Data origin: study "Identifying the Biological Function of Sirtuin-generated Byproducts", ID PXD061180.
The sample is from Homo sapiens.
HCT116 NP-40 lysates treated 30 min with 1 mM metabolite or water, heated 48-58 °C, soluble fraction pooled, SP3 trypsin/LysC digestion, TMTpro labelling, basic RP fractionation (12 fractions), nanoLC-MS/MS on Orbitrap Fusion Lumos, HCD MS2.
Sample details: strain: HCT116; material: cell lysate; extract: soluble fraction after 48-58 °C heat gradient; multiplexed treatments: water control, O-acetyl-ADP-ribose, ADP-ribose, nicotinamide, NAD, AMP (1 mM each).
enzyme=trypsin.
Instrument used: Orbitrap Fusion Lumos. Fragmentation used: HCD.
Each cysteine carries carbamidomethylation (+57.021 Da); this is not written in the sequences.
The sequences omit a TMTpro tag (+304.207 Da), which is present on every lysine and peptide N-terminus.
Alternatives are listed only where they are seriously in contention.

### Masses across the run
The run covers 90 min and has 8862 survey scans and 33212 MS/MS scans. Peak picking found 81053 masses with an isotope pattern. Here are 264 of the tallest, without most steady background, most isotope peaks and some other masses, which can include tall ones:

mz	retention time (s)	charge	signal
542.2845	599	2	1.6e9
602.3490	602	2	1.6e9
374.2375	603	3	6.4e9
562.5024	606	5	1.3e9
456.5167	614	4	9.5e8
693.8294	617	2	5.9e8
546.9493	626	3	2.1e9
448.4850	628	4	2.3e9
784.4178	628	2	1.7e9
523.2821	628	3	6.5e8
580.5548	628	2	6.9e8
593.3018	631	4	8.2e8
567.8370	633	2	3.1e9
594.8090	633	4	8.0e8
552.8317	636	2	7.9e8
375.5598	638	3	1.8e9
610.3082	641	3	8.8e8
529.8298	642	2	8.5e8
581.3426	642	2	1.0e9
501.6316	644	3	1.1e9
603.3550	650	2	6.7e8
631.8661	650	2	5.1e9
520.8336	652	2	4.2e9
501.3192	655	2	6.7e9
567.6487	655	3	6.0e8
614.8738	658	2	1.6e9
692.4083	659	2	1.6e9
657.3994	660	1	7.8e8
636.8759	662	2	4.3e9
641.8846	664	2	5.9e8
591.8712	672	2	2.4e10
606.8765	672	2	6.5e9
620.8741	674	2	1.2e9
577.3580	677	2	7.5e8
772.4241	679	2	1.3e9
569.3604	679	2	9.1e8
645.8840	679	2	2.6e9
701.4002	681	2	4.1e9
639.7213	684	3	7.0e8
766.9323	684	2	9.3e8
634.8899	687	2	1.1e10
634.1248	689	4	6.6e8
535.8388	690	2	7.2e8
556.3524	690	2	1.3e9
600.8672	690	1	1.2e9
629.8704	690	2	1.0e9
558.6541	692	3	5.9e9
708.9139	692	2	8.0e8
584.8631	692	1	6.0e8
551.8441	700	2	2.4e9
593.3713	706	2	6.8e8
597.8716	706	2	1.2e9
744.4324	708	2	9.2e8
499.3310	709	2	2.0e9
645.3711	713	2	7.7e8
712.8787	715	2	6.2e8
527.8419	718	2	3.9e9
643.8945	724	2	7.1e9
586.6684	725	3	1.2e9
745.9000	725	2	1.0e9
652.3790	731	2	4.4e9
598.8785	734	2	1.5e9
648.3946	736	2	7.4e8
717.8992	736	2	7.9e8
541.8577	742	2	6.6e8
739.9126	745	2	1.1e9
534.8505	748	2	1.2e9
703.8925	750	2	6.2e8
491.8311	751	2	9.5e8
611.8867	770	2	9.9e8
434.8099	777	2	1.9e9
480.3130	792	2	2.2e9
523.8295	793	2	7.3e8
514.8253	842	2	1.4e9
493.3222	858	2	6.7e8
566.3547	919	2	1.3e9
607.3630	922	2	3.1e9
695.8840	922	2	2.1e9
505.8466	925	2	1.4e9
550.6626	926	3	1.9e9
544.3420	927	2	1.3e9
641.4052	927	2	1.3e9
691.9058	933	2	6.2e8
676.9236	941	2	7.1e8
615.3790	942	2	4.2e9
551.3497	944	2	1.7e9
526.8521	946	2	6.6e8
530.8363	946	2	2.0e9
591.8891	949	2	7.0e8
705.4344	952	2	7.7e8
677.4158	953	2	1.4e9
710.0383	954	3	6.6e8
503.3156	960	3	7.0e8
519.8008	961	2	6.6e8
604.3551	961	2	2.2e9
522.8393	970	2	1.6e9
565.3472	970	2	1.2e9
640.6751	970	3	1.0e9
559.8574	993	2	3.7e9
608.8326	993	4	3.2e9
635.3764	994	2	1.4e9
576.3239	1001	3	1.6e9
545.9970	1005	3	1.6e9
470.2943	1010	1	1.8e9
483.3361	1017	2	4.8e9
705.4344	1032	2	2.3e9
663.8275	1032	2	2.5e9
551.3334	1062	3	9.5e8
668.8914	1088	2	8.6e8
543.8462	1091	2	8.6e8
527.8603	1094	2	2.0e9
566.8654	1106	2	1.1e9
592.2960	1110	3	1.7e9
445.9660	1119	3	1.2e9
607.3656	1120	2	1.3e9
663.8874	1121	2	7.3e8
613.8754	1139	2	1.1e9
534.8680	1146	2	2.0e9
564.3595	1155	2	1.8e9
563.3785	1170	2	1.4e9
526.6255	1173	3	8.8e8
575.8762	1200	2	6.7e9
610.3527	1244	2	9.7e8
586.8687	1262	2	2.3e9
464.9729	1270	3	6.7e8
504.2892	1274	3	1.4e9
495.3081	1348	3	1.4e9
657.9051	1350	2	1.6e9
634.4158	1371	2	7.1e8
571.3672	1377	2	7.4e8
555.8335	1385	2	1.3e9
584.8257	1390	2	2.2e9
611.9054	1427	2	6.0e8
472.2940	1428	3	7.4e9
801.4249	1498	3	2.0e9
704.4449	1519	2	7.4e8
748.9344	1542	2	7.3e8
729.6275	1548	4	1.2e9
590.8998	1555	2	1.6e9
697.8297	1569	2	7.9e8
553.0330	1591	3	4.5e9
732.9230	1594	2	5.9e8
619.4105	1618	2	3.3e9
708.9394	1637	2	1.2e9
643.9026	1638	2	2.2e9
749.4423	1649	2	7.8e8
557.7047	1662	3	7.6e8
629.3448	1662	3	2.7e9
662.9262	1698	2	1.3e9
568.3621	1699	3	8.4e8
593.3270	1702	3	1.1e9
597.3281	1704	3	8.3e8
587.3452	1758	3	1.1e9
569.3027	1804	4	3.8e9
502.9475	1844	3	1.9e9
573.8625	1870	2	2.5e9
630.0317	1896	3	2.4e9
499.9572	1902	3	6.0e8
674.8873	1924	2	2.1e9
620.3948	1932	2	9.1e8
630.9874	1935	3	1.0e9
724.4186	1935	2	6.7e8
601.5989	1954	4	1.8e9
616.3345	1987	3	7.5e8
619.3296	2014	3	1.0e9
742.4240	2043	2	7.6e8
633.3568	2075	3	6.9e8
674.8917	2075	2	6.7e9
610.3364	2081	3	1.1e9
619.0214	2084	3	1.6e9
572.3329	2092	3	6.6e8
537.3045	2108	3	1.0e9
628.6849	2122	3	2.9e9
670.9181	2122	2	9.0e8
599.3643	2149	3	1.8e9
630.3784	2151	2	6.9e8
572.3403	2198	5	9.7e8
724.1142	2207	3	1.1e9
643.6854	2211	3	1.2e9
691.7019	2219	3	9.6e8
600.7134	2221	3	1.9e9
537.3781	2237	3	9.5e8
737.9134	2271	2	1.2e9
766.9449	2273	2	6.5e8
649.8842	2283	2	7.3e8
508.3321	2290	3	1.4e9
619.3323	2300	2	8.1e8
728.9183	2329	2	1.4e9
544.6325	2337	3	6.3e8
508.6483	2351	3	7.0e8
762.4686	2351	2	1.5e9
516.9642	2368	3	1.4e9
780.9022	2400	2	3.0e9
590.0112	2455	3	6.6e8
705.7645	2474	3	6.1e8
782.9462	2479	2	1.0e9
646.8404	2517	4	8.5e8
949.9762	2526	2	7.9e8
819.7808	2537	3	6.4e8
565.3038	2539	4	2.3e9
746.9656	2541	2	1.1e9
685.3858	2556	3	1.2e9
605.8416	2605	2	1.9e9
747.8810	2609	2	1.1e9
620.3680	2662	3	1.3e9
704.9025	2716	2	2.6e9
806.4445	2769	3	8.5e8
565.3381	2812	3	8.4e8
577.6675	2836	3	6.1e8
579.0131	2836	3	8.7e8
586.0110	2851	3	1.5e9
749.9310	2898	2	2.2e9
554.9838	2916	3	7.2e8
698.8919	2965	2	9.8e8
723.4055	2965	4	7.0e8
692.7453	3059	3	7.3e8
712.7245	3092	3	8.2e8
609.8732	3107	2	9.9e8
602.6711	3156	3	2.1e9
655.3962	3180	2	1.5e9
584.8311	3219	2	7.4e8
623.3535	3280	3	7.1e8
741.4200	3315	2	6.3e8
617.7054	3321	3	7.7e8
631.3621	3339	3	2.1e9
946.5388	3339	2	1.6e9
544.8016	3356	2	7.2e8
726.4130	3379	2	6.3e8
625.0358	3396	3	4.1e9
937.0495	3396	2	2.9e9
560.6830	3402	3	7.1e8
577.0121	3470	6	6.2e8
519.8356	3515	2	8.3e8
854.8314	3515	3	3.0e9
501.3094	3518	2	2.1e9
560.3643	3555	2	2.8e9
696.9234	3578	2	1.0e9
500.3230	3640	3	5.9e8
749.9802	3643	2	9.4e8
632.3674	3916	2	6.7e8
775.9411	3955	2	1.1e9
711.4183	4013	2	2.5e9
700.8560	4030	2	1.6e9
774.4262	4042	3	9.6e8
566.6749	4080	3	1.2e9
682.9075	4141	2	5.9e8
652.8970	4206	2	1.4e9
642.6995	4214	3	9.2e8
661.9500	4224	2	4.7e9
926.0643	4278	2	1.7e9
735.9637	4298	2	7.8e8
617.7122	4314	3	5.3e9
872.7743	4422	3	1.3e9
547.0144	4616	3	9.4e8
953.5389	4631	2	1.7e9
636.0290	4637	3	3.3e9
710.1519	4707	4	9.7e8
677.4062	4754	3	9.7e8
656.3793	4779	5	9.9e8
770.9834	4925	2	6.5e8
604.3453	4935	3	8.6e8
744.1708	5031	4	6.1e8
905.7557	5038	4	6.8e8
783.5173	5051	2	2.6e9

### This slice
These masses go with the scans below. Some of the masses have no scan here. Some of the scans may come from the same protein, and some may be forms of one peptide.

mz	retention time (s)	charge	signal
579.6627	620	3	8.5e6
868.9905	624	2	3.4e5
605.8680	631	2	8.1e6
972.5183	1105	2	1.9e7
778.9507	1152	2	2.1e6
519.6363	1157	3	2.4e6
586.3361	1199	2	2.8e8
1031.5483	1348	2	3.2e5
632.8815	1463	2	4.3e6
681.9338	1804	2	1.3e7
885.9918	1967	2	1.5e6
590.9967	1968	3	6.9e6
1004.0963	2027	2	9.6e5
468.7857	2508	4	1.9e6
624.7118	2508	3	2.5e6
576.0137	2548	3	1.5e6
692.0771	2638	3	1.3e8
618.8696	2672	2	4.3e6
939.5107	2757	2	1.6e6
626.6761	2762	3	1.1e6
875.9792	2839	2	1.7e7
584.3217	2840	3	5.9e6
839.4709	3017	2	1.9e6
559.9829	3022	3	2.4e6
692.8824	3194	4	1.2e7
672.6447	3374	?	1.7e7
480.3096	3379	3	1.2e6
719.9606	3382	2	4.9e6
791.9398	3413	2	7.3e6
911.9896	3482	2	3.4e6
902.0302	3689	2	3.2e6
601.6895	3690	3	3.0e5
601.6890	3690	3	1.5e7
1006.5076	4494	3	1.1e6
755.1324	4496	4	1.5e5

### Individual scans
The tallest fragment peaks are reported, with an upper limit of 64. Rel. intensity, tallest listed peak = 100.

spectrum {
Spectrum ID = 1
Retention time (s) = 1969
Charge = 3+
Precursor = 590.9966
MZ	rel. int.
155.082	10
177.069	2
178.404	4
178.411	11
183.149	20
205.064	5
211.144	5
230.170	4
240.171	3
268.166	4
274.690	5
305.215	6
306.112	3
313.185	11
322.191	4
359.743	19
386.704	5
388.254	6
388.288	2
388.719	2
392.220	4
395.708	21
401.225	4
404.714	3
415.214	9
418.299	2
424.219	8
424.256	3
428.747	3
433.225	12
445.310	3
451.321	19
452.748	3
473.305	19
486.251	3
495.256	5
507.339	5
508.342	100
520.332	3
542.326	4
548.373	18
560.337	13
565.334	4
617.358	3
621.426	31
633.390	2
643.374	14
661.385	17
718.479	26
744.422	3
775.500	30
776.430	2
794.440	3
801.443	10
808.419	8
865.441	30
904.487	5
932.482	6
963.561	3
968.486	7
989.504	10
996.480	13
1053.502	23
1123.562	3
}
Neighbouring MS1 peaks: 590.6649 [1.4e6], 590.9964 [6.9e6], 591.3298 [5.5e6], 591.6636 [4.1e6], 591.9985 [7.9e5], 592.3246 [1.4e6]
Matched peaks: 451.32 is y1, 508.34 is y2, 621.43 is y3, 718.48 is y4, 359.74 is y4++, 775.50 is y5, 388.25 is y5++, 963.56 is y7, 473.31 is b2, 560.34 is b3, 661.39 is b4, 808.42 is b5, 865.44 is b6, 996.48 is b7, 1053.50 is b8, 542.33 is b3-H2O, 643.37 is b4-H2O, 744.42 is b5-CH4SO, 801.44 is b6-CH4SO, 932.48 is b7-CH4SO, 989.50 is b8-CH4SO, 445.31 is a2, 633.39 is a4, 968.49 is a7, 155.08 is int. GP, 177.07 is int. M(+15.99)G-CO, 183.15 is int. PL-CO, 205.06 is int. M(+15.99)G, 211.14 is int. PL, 268.17 is int. GPL, 306.11 is int. TM(+15.99)G, 305.22 is intact tag
Rank 1: PASTM(+15.99)GMGPLGK, 0.99
Source protein: Treacle protein (TCOF1, Q13428)

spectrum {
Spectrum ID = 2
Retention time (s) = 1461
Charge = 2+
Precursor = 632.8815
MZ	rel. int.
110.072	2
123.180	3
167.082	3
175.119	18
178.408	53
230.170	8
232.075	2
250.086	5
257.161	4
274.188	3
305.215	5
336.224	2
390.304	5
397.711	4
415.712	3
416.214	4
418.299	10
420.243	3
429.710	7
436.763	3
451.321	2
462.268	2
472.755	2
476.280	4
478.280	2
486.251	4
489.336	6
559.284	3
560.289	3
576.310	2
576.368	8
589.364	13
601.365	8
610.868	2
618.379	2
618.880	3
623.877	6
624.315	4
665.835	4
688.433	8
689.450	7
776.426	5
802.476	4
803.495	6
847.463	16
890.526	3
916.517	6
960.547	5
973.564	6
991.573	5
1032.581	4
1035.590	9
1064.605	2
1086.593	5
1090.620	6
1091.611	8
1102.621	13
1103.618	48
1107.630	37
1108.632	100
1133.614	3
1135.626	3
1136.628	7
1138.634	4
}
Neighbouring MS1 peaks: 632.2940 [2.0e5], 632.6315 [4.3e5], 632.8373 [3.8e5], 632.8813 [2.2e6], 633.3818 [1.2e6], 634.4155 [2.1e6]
Matched peaks: 175.12 is y1, 274.19 is y2, 462.27 is y4, 576.31 is y5, 776.43 is y7, 847.46 is y8, 418.30 is b1, 489.34 is b2, 576.37 is b3, 689.45 is b4, 803.50 is b5, 890.53 is b6, 991.57 is b7, 257.16 is y2-NH3, 559.28 is y5-NH3, 973.56 is b7-H2O, 390.30 is a1, 623.88 is p-H2O++, 416.21 is int. INST, 305.22 is intact tag
Rank 1: LASINSTVR, 0.99
Source protein: DNA damage-binding protein 1 (DDB1, Q16531)

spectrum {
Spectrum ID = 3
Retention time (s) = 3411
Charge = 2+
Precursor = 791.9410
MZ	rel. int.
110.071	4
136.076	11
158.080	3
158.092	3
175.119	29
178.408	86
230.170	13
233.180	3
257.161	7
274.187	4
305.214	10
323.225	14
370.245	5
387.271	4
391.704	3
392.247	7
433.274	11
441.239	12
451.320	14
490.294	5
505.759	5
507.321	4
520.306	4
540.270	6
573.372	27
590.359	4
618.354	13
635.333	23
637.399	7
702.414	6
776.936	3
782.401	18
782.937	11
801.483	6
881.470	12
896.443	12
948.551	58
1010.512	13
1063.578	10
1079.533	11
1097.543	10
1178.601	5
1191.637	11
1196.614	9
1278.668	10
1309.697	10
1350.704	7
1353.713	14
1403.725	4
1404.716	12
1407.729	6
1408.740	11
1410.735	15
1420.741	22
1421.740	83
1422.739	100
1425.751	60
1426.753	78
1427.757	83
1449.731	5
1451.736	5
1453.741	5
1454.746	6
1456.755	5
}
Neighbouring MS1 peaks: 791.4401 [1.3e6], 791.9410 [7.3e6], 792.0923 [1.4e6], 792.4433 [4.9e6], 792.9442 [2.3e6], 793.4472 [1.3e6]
Matched peaks: 175.12 is y1, 274.19 is y2, 387.27 is y3, 573.37 is y5, 702.41 is y6, 801.48 is y7, 948.55 is y8, 1063.58 is y9, 1191.64 is y10, 392.25 is b1, 520.31 is b2, 635.33 is b3, 782.40 is b4, 881.47 is b5, 1010.51 is b6, 1097.54 is b7, 1196.61 is b8, 1309.70 is b9, 158.09 is y1-NH3, 257.16 is y2-NH3, 370.25 is y3-NH3, 1079.53 is b7-H2O, 1178.60 is b8-H2O, 782.94 is p-H2O++, 305.21 is intact tag
Rank 1: SQDFVESVLVR, 0.99
Source protein: Target of Myb1 membrane trafficking protein (TOM1, O60784)

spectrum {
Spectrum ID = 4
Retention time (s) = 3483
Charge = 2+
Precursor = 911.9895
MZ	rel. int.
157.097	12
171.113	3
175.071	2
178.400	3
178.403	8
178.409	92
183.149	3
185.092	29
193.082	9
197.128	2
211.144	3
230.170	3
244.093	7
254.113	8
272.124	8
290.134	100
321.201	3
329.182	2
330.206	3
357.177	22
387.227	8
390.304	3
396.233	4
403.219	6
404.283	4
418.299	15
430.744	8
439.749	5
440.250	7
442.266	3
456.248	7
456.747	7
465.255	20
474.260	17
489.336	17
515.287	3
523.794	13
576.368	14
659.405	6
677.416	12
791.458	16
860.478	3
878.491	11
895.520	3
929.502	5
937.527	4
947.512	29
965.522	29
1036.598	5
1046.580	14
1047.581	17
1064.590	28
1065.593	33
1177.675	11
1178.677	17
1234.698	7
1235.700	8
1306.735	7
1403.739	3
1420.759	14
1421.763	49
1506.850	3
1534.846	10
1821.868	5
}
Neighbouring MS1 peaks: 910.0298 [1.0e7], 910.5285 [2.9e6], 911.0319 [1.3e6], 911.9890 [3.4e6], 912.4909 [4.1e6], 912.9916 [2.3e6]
Matched peaks: 193.08 is y2, 290.13 is y3, 403.22 is y4, 418.30 is b1, 489.34 is b2, 576.37 is b3, 677.42 is b4, 791.46 is b5, 878.49 is b6, 965.52 is b7, 1064.59 is b8, 1177.68 is b9, 1234.70 is b10, 1420.76 is b12, 175.07 is y2-H2O, 272.12 is y3-H2O, 659.41 is b4-H2O, 860.48 is b6-H2O, 947.51 is b7-H2O, 1046.58 is b8-H2O, 1403.74 is b12-NH3, 390.30 is a1, 937.53 is a7, 1036.60 is a8, 157.10 is int. PS-CO, 171.11 is int. LG, 183.15 is int. LP-CO, 185.09 is int. PS, 211.14 is int. LP, 244.09 is int. GAD, 357.18 is int. LGAD, 1047.58 is b8-H2O M+1, 1065.59 is b8 M+1, 1235.70 is b10 M+1
Rank 1: LASTNSSVLGADLPSS, 0.99
Source protein: Treacle protein (TCOF1, Q13428)

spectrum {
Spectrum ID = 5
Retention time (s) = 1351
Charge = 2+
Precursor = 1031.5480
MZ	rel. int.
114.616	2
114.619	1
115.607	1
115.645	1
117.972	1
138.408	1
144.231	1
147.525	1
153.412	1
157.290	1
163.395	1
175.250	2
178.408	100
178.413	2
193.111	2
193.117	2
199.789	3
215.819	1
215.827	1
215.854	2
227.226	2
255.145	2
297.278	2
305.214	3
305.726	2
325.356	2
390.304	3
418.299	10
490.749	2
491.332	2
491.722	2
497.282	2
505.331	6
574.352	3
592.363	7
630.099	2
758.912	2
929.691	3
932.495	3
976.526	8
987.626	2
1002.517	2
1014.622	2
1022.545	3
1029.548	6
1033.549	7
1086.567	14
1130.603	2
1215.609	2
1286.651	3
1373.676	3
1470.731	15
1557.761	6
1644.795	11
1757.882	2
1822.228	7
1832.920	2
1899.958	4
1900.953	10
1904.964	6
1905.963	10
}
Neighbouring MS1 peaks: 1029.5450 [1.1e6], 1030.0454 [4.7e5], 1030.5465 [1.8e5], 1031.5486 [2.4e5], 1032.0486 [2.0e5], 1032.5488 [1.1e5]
Matched peaks: 497.28 is y5, 932.50 is y10, 1029.55 is y11, 1086.57 is y12, 1215.61 is y13, 1286.65 is y14, 1373.68 is y15, 1470.73 is y16, 1557.76 is y17, 1644.80 is y18, 418.30 is b1, 505.33 is b2, 592.36 is b3, 976.53 is b7, 1033.55 is b8, 1130.60 is b9, 255.15 is y2-NH3, 574.35 is b3-H2O, 390.30 is a1, 1022.55 is p-H2O++, 305.21 is intact tag
Rank 1: LSSPSAEGPPGPPSGPAPR, 0.99
Source protein: Target of Myb1 membrane trafficking protein (TOM1, O60784)

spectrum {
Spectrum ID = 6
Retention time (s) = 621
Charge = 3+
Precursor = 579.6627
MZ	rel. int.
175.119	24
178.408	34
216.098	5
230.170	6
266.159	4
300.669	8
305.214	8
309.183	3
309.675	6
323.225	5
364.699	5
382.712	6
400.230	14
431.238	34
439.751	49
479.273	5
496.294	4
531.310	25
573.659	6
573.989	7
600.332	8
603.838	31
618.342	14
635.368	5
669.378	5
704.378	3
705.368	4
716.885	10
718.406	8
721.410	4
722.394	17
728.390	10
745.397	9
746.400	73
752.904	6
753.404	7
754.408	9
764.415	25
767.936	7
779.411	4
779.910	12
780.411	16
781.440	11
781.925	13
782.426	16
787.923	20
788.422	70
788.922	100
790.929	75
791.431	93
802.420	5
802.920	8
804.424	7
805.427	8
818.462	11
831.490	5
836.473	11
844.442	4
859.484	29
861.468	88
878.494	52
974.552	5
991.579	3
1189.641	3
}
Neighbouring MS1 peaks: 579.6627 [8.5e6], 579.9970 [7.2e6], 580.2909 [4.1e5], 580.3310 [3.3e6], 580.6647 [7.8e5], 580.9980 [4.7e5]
Matched peaks: 175.12 is y1, 400.23 is y3, 781.44 is y6, 878.49 is y7, 439.75 is y7++, 991.58 is y8, 496.29 is y8++, 603.84 is y10++, 531.31 is b2, 618.34 is b3, 746.40 is b4, 859.48 is b5, 669.38 is b9++, 764.42 is y6-NH3, 382.71 is y6-NH3++, 861.47 is y7-NH3, 431.24 is y7-NH3++, 974.55 is y8-NH3, 1189.64 is y10-NH3, 600.33 is b3-H2O, 728.39 is b4-H2O, 718.41 is a4, 831.49 is a5, 573.66 is p-H2O+++, 573.99 is p-NH3+++, 216.10 is int. SQ, 479.27 is int. PPQR, 305.21 is intact tag
Rank 1: PESQIPPQRPQR, 0.99
Source protein: Ras GTPase-activating protein-binding protein 1 (G3BP1, Q13283)

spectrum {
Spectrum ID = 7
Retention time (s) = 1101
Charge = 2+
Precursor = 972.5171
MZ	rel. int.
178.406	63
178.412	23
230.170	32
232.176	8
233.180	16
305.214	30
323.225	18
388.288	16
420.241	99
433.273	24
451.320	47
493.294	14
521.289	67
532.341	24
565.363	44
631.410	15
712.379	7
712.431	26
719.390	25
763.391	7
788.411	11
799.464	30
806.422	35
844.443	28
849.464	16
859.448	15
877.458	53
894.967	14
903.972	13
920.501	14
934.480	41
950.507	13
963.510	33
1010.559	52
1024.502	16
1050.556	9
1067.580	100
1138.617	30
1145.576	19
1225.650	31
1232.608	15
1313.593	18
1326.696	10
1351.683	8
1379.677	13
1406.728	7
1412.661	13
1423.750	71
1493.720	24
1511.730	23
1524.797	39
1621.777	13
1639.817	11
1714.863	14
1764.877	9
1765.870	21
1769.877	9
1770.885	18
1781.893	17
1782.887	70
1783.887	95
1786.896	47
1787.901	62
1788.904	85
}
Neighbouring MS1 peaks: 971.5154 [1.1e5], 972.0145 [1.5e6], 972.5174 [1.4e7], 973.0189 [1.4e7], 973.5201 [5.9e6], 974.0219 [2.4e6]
Matched peaks: 451.32 is y1, 565.36 is y2, 712.43 is y3, 799.46 is y4, 1010.56 is y6, 1067.58 is y7, 1138.62 is y8, 1225.65 is y9, 1326.70 is y10, 1423.75 is y11, 712.38 is y11++, 1524.80 is y12, 420.24 is b1, 521.29 is b2, 719.39 is b4, 806.42 is b5, 877.46 is b6, 934.48 is b7, 1145.58 is b9, 1232.61 is b10, 1379.68 is b11, 1493.72 is b12, 1050.56 is y7-NH3, 1406.73 is y11-NH3, 788.41 is b5-H2O, 859.45 is b6-H2O, 493.29 is a2, 849.46 is a6, 1351.68 is a11, 963.51 is p-H2O++, 305.21 is intact tag
Rank 1: DTPTSAGPNSFNK, 0.99
Source protein: PEST proteolytic signal-containing nuclear protein (PCNP, Q8WW12)

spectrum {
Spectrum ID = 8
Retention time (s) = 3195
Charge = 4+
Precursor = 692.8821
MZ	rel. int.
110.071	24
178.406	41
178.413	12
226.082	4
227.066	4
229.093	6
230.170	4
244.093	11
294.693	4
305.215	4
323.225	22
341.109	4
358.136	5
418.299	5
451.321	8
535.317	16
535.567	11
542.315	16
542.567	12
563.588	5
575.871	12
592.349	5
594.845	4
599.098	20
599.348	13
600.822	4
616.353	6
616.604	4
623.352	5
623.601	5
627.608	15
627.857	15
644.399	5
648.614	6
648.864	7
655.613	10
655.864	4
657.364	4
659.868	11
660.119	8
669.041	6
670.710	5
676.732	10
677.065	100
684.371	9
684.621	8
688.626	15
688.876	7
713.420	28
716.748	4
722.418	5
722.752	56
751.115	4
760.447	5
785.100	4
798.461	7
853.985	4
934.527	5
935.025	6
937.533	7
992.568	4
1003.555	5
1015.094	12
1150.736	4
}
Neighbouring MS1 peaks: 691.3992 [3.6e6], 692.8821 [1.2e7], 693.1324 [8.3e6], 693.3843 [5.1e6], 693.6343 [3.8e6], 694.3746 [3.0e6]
Matched peaks: no assignments
Rank 1: no peptide assigned

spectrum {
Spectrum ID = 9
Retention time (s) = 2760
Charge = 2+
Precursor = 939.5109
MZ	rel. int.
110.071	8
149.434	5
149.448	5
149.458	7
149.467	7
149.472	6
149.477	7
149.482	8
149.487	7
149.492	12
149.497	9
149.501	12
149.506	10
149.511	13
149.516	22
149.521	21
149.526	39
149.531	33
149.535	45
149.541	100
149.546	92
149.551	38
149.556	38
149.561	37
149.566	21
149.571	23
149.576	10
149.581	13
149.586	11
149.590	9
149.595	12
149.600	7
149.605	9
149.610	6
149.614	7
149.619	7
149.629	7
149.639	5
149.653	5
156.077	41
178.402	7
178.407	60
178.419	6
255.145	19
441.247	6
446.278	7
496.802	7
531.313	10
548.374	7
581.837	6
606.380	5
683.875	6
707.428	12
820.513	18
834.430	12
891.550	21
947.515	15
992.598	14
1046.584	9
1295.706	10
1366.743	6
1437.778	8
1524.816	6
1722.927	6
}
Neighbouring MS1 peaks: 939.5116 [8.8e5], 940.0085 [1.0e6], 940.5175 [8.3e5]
Matched peaks: 156.08 is y1, 255.15 is y2, 441.25 is y4, 606.38 is b3, 707.43 is b4, 820.51 is b5, 891.55 is b6, 992.60 is b7, 1295.71 is b10, 1366.74 is b11, 1437.78 is b12, 1524.82 is b13, 110.07 is Imm-H
Rank 1: TLSTIATSTDAASVVH, 0.99
Source protein: Hydroxyacyl-coenzyme A dehydrogenase, mitochondrial (HADH, Q16836)

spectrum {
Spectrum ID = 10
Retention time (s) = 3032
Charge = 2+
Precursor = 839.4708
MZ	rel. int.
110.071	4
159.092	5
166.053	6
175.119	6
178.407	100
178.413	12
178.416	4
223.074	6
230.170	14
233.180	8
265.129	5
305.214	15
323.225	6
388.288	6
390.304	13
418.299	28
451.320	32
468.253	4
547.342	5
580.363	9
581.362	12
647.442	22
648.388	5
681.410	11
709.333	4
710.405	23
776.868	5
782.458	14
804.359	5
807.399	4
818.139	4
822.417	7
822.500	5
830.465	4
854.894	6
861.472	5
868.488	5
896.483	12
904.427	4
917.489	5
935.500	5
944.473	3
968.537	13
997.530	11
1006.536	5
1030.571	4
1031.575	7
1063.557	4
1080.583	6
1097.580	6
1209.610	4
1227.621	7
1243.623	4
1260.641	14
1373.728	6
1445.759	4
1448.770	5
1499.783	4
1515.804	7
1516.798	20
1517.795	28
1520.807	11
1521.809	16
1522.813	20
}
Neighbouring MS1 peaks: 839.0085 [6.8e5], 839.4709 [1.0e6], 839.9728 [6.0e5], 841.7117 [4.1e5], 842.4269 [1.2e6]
Matched peaks: 451.32 is y1, 580.36 is y2, 681.41 is y3, 782.46 is y4, 968.54 is y5, 1097.58 is y6, 1260.64 is y7, 418.30 is b1, 581.36 is b2, 710.41 is b3, 896.48 is b4, 997.53 is b5, 1227.62 is b7, 1243.62 is y7-NH3, 1209.61 is b7-H2O, 390.30 is a1, 868.49 is a4, 830.47 is p-H2O++, 159.09 is Imm-W, 305.21 is intact tag
Rank 1: LYEWTTEK, 0.99
Source protein: DNA damage-binding protein 1 (DDB1, Q16531)
Probably mixed in: SSDDLLAGM(+15.99)AGGVTVTNGVK [z=3] - 709.33 is b4, 822.42 is b5, 822.50 is y5, 935.50 is b6, 1006.54 is b7, 1063.56 is b8

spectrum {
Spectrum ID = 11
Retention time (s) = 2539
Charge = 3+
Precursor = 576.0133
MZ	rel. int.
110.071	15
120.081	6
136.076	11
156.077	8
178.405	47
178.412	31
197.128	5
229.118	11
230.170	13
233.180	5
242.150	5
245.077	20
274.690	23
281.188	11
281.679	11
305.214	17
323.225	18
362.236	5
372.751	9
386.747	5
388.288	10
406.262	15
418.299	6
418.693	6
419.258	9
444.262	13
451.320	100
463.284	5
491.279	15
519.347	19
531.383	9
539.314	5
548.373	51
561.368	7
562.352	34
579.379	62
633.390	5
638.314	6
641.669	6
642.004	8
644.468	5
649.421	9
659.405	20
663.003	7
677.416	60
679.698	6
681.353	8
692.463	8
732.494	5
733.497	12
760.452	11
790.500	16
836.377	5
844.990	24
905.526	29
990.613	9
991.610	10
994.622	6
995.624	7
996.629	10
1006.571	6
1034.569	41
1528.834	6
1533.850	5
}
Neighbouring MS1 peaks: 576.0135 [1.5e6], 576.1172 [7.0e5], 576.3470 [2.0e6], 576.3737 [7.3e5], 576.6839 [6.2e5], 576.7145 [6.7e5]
Matched peaks: 451.32 is y1, 579.38 is y2, 692.46 is y3, 406.26 is b1, 519.35 is b2, 677.42 is b4, 790.50 is b5, 905.53 is b6, 1034.57 is b7, 561.37 is y2-H2O, 562.35 is y2-NH3, 281.68 is y2-NH3++, 659.41 is b4-H2O, 548.37 is a3, 649.42 is a4, 1006.57 is a7, 229.12 is int. ID, 242.15 is int. IQ, 245.08 is int. DE, 305.21 is intact tag
Rank 1: TIGTIDEIQK, 0.99
Source protein: DNA damage-binding protein 1 (DDB1, Q16531)

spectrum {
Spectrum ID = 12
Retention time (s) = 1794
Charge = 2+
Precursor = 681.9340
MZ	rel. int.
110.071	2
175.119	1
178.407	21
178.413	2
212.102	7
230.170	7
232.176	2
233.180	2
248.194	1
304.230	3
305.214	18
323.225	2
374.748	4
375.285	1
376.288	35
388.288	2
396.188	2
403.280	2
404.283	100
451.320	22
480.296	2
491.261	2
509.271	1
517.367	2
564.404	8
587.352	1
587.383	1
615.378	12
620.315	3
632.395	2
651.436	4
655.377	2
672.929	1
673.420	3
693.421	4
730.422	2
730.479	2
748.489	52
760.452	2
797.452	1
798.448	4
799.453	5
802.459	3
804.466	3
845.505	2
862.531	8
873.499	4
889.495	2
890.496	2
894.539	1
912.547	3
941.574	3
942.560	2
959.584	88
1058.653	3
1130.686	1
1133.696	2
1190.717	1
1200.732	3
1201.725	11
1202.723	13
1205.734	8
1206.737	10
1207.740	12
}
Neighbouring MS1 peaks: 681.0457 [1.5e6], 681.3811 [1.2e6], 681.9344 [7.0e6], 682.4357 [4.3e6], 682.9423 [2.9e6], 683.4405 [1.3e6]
Matched peaks: 451.32 is y1, 564.40 is y2, 651.44 is y3, 748.49 is y4, 374.75 is y4++, 862.53 is y5, 959.58 is y6, 480.30 is y6++, 404.28 is b1, 615.38 is b3, 912.55 is b6, 730.48 is y4-H2O, 845.51 is y5-NH3, 941.57 is y6-H2O, 942.56 is y6-NH3, 894.54 is b6-H2O, 376.29 is a1, 587.38 is a3, 672.93 is p-H2O++, 673.42 is p-NH3++, 212.10 is int. PN, 396.19 is int. PNPS, 509.27 is int. PNPSL, 305.21 is intact tag
Rank 1: VPNPSLK, 0.99
Source protein: Mapk-regulated corepressor-interacting protein 1 (MCRIP1, C9JLW8)

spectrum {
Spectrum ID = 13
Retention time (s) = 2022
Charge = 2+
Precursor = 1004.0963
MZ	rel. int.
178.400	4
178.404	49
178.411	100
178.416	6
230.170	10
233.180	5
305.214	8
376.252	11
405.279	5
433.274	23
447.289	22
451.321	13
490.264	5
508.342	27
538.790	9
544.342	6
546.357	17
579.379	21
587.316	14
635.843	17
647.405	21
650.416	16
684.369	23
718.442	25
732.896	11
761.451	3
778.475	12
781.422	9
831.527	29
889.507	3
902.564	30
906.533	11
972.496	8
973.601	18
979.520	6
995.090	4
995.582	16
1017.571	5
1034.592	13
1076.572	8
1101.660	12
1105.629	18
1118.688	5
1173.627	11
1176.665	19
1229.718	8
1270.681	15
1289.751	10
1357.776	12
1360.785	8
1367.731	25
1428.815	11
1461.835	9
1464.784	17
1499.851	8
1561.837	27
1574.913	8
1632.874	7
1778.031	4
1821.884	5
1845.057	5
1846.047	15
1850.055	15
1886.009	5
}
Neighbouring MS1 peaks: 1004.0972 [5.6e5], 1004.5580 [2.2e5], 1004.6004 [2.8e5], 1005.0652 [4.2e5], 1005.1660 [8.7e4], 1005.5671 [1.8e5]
Matched peaks: 451.32 is y1, 508.34 is y2, 579.38 is y3, 650.42 is y4, 778.48 is y5, 906.53 is y6, 1034.59 is y7, 1105.63 is y8, 1176.67 is y9, 1289.75 is y10, 1360.79 is y11, 1461.84 is y12, 1574.91 is y13, 433.27 is b1, 546.36 is b2, 647.41 is b3, 718.44 is b4, 831.53 is b5, 902.56 is b6, 973.60 is b7, 1101.66 is b8, 1229.72 is b9, 1357.78 is b10, 1428.82 is b11, 1499.85 is b12, 761.45 is y5-NH3, 889.51 is y6-NH3, 1017.57 is y7-NH3, 405.28 is a1, 995.09 is p-H2O++, 995.58 is p-NH3++, 305.21 is intact tag
Rank 1: QLTALAAQQQAAGK, 0.99
Source protein: Synapse-associated protein 1 (SYAP1, Q96A49)

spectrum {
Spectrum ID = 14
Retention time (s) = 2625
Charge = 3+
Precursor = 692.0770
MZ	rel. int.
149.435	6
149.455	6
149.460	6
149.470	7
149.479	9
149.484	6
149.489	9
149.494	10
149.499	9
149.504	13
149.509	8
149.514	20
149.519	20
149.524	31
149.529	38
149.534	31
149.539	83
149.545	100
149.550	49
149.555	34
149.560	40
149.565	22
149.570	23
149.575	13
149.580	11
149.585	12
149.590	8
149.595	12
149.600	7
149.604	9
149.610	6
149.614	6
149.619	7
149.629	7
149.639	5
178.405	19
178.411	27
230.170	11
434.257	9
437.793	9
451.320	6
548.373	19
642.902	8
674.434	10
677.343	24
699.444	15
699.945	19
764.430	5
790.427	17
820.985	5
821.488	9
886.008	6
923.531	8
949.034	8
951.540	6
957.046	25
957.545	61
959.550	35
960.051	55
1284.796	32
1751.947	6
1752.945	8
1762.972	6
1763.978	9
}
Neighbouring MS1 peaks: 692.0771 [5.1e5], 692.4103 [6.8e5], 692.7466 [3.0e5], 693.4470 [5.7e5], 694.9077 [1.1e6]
Matched peaks: 451.32 is y1, 548.37 is y2, 437.79 is y5++, 1284.80 is y9, 642.90 is y9++, 699.44 is y10++, 820.99 is y12++, 434.26 is b1, 677.34 is b3, 790.43 is b4, 699.95 is y10++ M+1, 821.49 is y12++ M+1
Rank 1: EQDLPLAEAVRPK, 0.90
Source protein: Synapse-associated protein 1 (SYAP1, Q96A49)

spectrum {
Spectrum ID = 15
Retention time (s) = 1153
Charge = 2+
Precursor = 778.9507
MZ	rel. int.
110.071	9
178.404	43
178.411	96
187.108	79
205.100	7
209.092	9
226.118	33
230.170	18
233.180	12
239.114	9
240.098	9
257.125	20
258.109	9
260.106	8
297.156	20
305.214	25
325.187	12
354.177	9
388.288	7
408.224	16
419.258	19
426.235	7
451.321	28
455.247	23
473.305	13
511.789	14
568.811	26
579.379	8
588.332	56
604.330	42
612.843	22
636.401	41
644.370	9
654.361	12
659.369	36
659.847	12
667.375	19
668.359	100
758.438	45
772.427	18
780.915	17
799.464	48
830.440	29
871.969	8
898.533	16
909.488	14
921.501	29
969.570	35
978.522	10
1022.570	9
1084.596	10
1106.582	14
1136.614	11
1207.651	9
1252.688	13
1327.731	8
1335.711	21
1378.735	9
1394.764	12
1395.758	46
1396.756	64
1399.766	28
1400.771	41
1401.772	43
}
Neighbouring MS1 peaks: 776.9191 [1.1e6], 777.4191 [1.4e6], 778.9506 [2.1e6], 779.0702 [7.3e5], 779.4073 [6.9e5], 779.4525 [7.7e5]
Matched peaks: 451.32 is y1, 579.38 is y2, 636.40 is y3, 799.46 is y4, 898.53 is y5, 969.57 is y6, 1084.60 is y7, 473.31 is b2, 588.33 is b3, 659.37 is b4, 758.44 is b5, 921.50 is b6, 978.52 is b7, 1106.58 is b8, 258.11 is int. ADA, 305.21 is intact tag
Rank 1: PADAVYGQK, 0.99
Source protein: Ras GTPase-activating protein-binding protein 1 (G3BP1, Q13283)

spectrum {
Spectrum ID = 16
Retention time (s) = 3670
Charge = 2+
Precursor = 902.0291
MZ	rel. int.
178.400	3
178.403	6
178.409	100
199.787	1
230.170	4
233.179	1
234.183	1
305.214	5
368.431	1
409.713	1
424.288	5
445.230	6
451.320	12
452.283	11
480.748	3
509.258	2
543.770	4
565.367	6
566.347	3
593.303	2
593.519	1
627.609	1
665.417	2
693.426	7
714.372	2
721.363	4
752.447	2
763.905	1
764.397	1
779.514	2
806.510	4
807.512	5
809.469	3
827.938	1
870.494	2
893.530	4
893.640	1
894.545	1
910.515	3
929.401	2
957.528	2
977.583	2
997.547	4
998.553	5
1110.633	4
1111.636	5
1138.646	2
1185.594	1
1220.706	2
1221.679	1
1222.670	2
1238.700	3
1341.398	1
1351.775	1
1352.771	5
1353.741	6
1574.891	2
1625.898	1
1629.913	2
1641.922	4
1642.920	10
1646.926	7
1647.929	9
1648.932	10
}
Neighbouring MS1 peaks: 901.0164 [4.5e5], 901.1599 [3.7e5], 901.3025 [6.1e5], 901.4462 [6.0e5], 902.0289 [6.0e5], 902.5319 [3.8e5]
Matched peaks: 451.32 is y1, 566.35 is y2, 665.42 is y3, 752.45 is y4, 809.47 is y5, 910.52 is y6, 997.55 is y7, 1110.63 is y8, 1238.70 is y9, 1351.78 is y10, 452.28 is b1, 565.37 is b2, 693.43 is b3, 806.51 is b4, 1138.65 is b8, 424.29 is a1, 305.21 is intact tag, 998.55 is y7 M+1, 1111.64 is y8 M+1
Rank 1: FLQLSTGSVDK, 0.99
Source protein: Isoform 4 of CCR4-NOT transcription complex subunit 4 (CNOT4, O95628-4) (or a close relative)

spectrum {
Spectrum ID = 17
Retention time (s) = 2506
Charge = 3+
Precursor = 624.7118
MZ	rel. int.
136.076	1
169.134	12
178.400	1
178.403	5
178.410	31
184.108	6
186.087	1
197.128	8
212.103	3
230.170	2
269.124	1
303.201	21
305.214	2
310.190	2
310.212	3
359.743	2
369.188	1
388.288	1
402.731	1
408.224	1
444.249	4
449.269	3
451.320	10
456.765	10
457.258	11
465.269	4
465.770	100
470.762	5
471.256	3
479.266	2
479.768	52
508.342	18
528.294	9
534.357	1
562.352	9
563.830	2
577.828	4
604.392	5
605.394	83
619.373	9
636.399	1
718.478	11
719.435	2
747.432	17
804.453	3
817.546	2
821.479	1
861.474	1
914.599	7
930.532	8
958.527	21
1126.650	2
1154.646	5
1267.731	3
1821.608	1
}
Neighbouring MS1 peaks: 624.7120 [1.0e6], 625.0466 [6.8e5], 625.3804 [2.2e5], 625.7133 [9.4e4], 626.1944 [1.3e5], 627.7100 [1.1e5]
Matched peaks: 451.32 is y1, 508.34 is y2, 605.39 is y3, 303.20 is y3++, 718.48 is y4, 359.74 is y4++, 817.55 is y5, 914.60 is y6, 449.27 is b2, 562.35 is b3, 619.37 is b4, 747.43 is b5, 804.45 is b6, 958.53 is b8, 1154.65 is b10, 1267.73 is b11, 534.36 is a3, 719.44 is a5, 930.53 is a8, 1126.65 is a10, 169.13 is int. PV-CO, 186.09 is int. GQ, 197.13 is int. PV, 212.10 is int. GT(-18.01)A, 269.12 is int. QGT(-18.01), 310.21 is int. PVL, 305.21 is intact tag
Rank 1: GSLGQGT(-18.01)APVLPGK, 0.90
Source protein: Treacle protein (TCOF1, Q13428)

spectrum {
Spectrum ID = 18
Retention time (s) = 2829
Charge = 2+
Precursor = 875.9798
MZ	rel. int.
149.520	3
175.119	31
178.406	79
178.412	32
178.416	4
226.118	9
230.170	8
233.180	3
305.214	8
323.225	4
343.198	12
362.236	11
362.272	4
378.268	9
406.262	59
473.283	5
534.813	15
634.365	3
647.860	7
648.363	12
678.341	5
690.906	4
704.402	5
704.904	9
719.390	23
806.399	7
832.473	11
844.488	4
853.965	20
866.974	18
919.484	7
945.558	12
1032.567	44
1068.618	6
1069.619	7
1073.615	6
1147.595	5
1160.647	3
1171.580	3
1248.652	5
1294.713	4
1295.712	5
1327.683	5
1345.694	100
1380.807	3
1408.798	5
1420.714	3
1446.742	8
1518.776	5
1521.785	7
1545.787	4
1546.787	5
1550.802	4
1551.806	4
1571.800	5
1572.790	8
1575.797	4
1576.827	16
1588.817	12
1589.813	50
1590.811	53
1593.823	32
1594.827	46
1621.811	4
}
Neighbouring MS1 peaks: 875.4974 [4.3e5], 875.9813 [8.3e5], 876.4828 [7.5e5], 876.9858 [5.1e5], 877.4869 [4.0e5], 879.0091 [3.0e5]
Matched peaks: 175.12 is y1, 678.34 is y6, 806.40 is y7, 919.48 is y8, 1032.57 is y9, 1147.60 is y10, 1248.65 is y11, 1345.69 is y12, 406.26 is b1, 719.39 is b4, 832.47 is b5, 945.56 is b6, 1073.62 is b7, 1160.65 is b8, 1576.83 is b12, 1327.68 is y12-H2O, 378.27 is a1, 866.97 is p-H2O++, 305.21 is intact tag
Rank 1: TPTDLLQSSTLDR, 0.99
Source protein: Isoform 4 of CCR4-NOT transcription complex subunit 4 (CNOT4, O95628-4) (or a close relative)

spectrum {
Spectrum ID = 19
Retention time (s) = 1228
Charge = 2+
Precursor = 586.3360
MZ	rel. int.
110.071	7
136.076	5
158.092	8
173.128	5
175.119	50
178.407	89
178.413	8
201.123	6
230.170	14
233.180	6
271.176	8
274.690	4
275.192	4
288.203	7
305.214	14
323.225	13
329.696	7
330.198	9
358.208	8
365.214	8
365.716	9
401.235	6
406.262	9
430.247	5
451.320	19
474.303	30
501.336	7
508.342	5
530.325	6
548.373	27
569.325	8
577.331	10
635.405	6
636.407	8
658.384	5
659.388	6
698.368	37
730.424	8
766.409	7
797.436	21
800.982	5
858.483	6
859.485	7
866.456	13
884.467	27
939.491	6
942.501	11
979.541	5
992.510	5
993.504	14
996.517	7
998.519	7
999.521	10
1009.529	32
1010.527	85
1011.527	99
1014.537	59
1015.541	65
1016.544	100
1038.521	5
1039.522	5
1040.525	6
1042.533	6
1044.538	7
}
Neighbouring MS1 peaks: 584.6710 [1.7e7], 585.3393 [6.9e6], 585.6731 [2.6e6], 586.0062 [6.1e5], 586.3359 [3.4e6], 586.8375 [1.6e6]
Matched peaks: 175.12 is y1, 288.20 is y2, 474.30 is y4, 766.41 is y6, 406.26 is b1, 569.33 is b2, 698.37 is b3, 797.44 is b4, 884.47 is b5, 158.09 is y1-NH3, 271.18 is y2-NH3, 358.21 is y3-NH3, 866.46 is b5-H2O, 979.54 is b6-H2O, 577.33 is p-H2O++, 136.08 is Imm-Y, 305.21 is intact tag
Rank 1: TYEVSLR, 0.99
Source protein: DNA damage-binding protein 1 (DDB1, Q16531)

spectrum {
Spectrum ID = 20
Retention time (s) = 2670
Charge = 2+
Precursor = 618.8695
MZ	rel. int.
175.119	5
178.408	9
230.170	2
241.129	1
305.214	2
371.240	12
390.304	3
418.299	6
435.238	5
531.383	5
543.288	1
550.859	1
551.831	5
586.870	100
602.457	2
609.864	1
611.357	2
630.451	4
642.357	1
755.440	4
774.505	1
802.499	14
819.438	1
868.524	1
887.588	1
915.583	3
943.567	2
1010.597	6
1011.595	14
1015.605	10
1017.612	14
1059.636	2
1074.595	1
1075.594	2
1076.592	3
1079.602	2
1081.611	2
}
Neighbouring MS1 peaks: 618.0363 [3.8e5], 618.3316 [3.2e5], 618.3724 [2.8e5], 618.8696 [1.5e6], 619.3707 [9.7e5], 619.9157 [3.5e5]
Matched peaks: 175.12 is y1, 435.24 is y3, 819.44 is y7, 418.30 is b1, 531.38 is b2, 630.45 is b3, 802.50 is b5, 915.58 is b6, 371.24 is y3-CH4SO, 543.29 is y5-CH4SO, 642.36 is y6-CH4SO, 755.44 is y7-CH4SO, 390.30 is a1, 602.46 is a3, 774.51 is a5, 887.59 is a6, 586.87 is p-CH4SO++, 609.86 is p-H2O++, 305.21 is intact tag
Rank 1: ILVGDLM(+15.99)R, 0.99
Source protein: DNA damage-binding protein 1 (DDB1, Q16531)

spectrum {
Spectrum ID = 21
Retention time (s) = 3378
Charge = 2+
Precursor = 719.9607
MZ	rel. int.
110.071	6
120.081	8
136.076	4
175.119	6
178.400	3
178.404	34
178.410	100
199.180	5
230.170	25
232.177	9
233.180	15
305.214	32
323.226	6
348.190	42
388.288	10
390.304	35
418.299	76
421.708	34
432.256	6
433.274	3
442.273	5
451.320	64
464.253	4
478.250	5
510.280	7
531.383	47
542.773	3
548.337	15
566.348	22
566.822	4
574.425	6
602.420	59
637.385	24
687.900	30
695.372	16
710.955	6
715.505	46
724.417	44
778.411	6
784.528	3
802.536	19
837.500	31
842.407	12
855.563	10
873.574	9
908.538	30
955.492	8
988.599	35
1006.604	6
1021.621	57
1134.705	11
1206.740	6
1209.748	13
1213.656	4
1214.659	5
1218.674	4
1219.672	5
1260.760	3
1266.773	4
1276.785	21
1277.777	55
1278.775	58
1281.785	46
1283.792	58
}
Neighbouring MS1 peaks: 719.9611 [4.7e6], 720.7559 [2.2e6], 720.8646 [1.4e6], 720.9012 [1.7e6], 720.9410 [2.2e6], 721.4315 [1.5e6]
Matched peaks: 451.32 is y1, 566.35 is y2, 637.39 is y3, 724.42 is y4, 837.50 is y5, 908.54 is y6, 1021.62 is y7, 418.30 is b1, 531.38 is b2, 602.42 is b3, 715.51 is b4, 802.54 is b5, 873.57 is b6, 988.60 is b7, 548.34 is y2-H2O, 784.53 is b5-H2O, 855.56 is b6-H2O, 390.30 is a1, 574.43 is a3, 710.96 is p-H2O++, 305.21 is intact tag
Rank 1: ILALSADK, 0.99
Source protein: Synapse-associated protein 1 (SYAP1, Q96A49)

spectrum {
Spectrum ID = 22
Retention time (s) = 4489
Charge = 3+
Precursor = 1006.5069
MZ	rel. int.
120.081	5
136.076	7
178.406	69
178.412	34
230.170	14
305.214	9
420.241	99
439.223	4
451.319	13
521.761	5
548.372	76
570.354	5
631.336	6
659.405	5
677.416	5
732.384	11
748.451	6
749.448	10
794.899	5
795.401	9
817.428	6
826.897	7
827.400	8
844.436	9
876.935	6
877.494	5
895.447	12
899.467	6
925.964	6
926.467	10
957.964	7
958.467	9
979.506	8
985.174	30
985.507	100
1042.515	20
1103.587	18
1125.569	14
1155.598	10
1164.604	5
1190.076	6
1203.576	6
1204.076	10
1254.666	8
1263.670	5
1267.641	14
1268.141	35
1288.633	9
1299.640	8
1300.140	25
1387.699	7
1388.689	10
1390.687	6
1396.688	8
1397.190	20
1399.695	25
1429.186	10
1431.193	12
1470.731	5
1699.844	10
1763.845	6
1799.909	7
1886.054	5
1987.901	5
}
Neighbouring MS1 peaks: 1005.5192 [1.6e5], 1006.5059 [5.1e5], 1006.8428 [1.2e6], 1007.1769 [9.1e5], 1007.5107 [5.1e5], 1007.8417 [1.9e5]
Matched peaks: 451.32 is y1, 548.37 is y2, 677.42 is y3, 748.45 is y4, 899.47 is y5, 1125.57 is y7, 1288.63 is y8, 1387.70 is y9, 1763.85 is y13, 1299.64 is y20++, 420.24 is b1, 631.34 is b3, 732.38 is b4, 895.45 is b5, 1042.52 is b6, 1155.60 is b7, 1254.67 is b8, 659.41 is y3-H2O, 1470.73 is y10-CH4SO, 1699.84 is y13-CH4SO, 1267.64 is y20-CH4SO++, 985.17 is p-CH4SO+++, 120.08 is Imm-F, 136.08 is Imm-Y, 305.21 is intact tag, 985.51 is p-CH4SO+++ M+1, 1268.14 is y20-CH4SO++ M+1
Rank 1: DPNTYFIVGTAM(+15.99)VYPEEAEPK with a sodium ion in place of a proton (+21.982 Da) (unlocalised), 0.90
Source protein: DNA damage-binding protein 1 (DDB1, Q16531)

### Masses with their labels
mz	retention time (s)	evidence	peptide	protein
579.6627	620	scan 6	PESQIPPQRPQR	G3BP1
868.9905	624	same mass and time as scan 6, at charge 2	PESQIPPQRPQR	G3BP1
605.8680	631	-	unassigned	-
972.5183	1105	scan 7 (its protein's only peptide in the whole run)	DTPTSAGPNSFNK	PCNP (rests on one peptide)
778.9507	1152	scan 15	PADAVYGQK	G3BP1
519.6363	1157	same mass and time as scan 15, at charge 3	PADAVYGQK	G3BP1
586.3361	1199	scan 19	TYEVSLR	DDB1
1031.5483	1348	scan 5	LSSPSAEGPPGPPSGPAPR	TOM1
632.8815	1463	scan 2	LASINSTVR	DDB1
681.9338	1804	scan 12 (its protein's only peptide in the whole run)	VPNPSLK	MCRIP1 (rests on one peptide)
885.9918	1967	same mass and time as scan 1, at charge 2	PASTM(+15.99)GMGPLGK	TCOF1
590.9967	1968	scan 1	PASTM(+15.99)GMGPLGK	TCOF1
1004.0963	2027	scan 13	QLTALAAQQQAAGK	SYAP1
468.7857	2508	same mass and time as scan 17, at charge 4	GSLGQGT(-18.01)APVLPGK	TCOF1
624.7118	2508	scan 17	GSLGQGT(-18.01)APVLPGK	TCOF1
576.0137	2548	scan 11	TIGTIDEIQK	DDB1
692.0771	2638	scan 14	EQDLPLAEAVRPK	SYAP1
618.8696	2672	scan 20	ILVGDLM(+15.99)R	DDB1
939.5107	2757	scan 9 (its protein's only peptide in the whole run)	TLSTIATSTDAASVVH	HADH (rests on one peptide)
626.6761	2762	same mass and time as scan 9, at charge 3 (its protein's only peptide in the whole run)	TLSTIATSTDAASVVH	HADH (rests on one peptide)
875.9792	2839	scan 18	TPTDLLQSSTLDR	CNOT4 (or a close relative)
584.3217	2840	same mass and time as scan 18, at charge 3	TPTDLLQSSTLDR	CNOT4 (or a close relative)
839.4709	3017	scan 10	LYEWTTEK	DDB1
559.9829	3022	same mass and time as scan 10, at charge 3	LYEWTTEK	DDB1
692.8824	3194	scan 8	unassigned	-
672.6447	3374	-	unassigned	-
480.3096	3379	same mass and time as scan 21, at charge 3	ILALSADK	SYAP1
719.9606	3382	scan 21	ILALSADK	SYAP1
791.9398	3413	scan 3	SQDFVESVLVR	TOM1
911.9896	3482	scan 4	LASTNSSVLGADLPSS	TCOF1
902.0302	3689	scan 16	FLQLSTGSVDK	CNOT4 (or a close relative)
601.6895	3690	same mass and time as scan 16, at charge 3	FLQLSTGSVDK	CNOT4 (or a close relative)
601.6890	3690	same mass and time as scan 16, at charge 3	FLQLSTGSVDK	CNOT4 (or a close relative)
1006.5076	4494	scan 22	DPNTYFIVGTAM(+15.99)VYPEEAEPK plus a sodium ion in place of a proton (+21.982 Da), site not determined	DDB1
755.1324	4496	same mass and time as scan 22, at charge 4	DPNTYFIVGTAM(+15.99)VYPEEAEPK and a sodium ion in place of a proton (+21.982 Da), position not fixed by the fragments	DDB1

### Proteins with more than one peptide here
- Scans 1, 4 and 17: 3 peptides of Treacle protein (TCOF1, Q13428). These scans cover residues 105-120, 508-519 and 733-746 of its 1488 residues.
- Scans 2, 10, 11, 19, 20 and 22: 6 peptides of DNA damage-binding protein 1 (DDB1, Q16531). These scans cover residues 192-198, 700-709, 824-844, 881-897 and 921-928 of its 1140 residues.
- Scans 3 and 5: 2 peptides of Target of Myb1 membrane trafficking protein (TOM1, O60784). These scans cover residues 91-101 and 460-478 of its 492 residues.
- Scans 6 and 15: 2 peptides of Ras GTPase-activating protein-binding protein 1 (G3BP1, Q13283). These scans cover residues 51-59 and 288-299 of its 466 residues.
- Scans 13, 14 and 21: 3 peptides of Synapse-associated protein 1 (SYAP1, Q96A49). These scans cover residues 140-147, 214-227 and 235-247 of its 352 residues.
- Scans 16 and 18: 2 peptides of Isoform 4 of CCR4-NOT transcription complex subunit 4 (CNOT4, O95628-4). These scans cover residues 251-261 and 629-641 of its 642 residues. Each could also come from a close relative.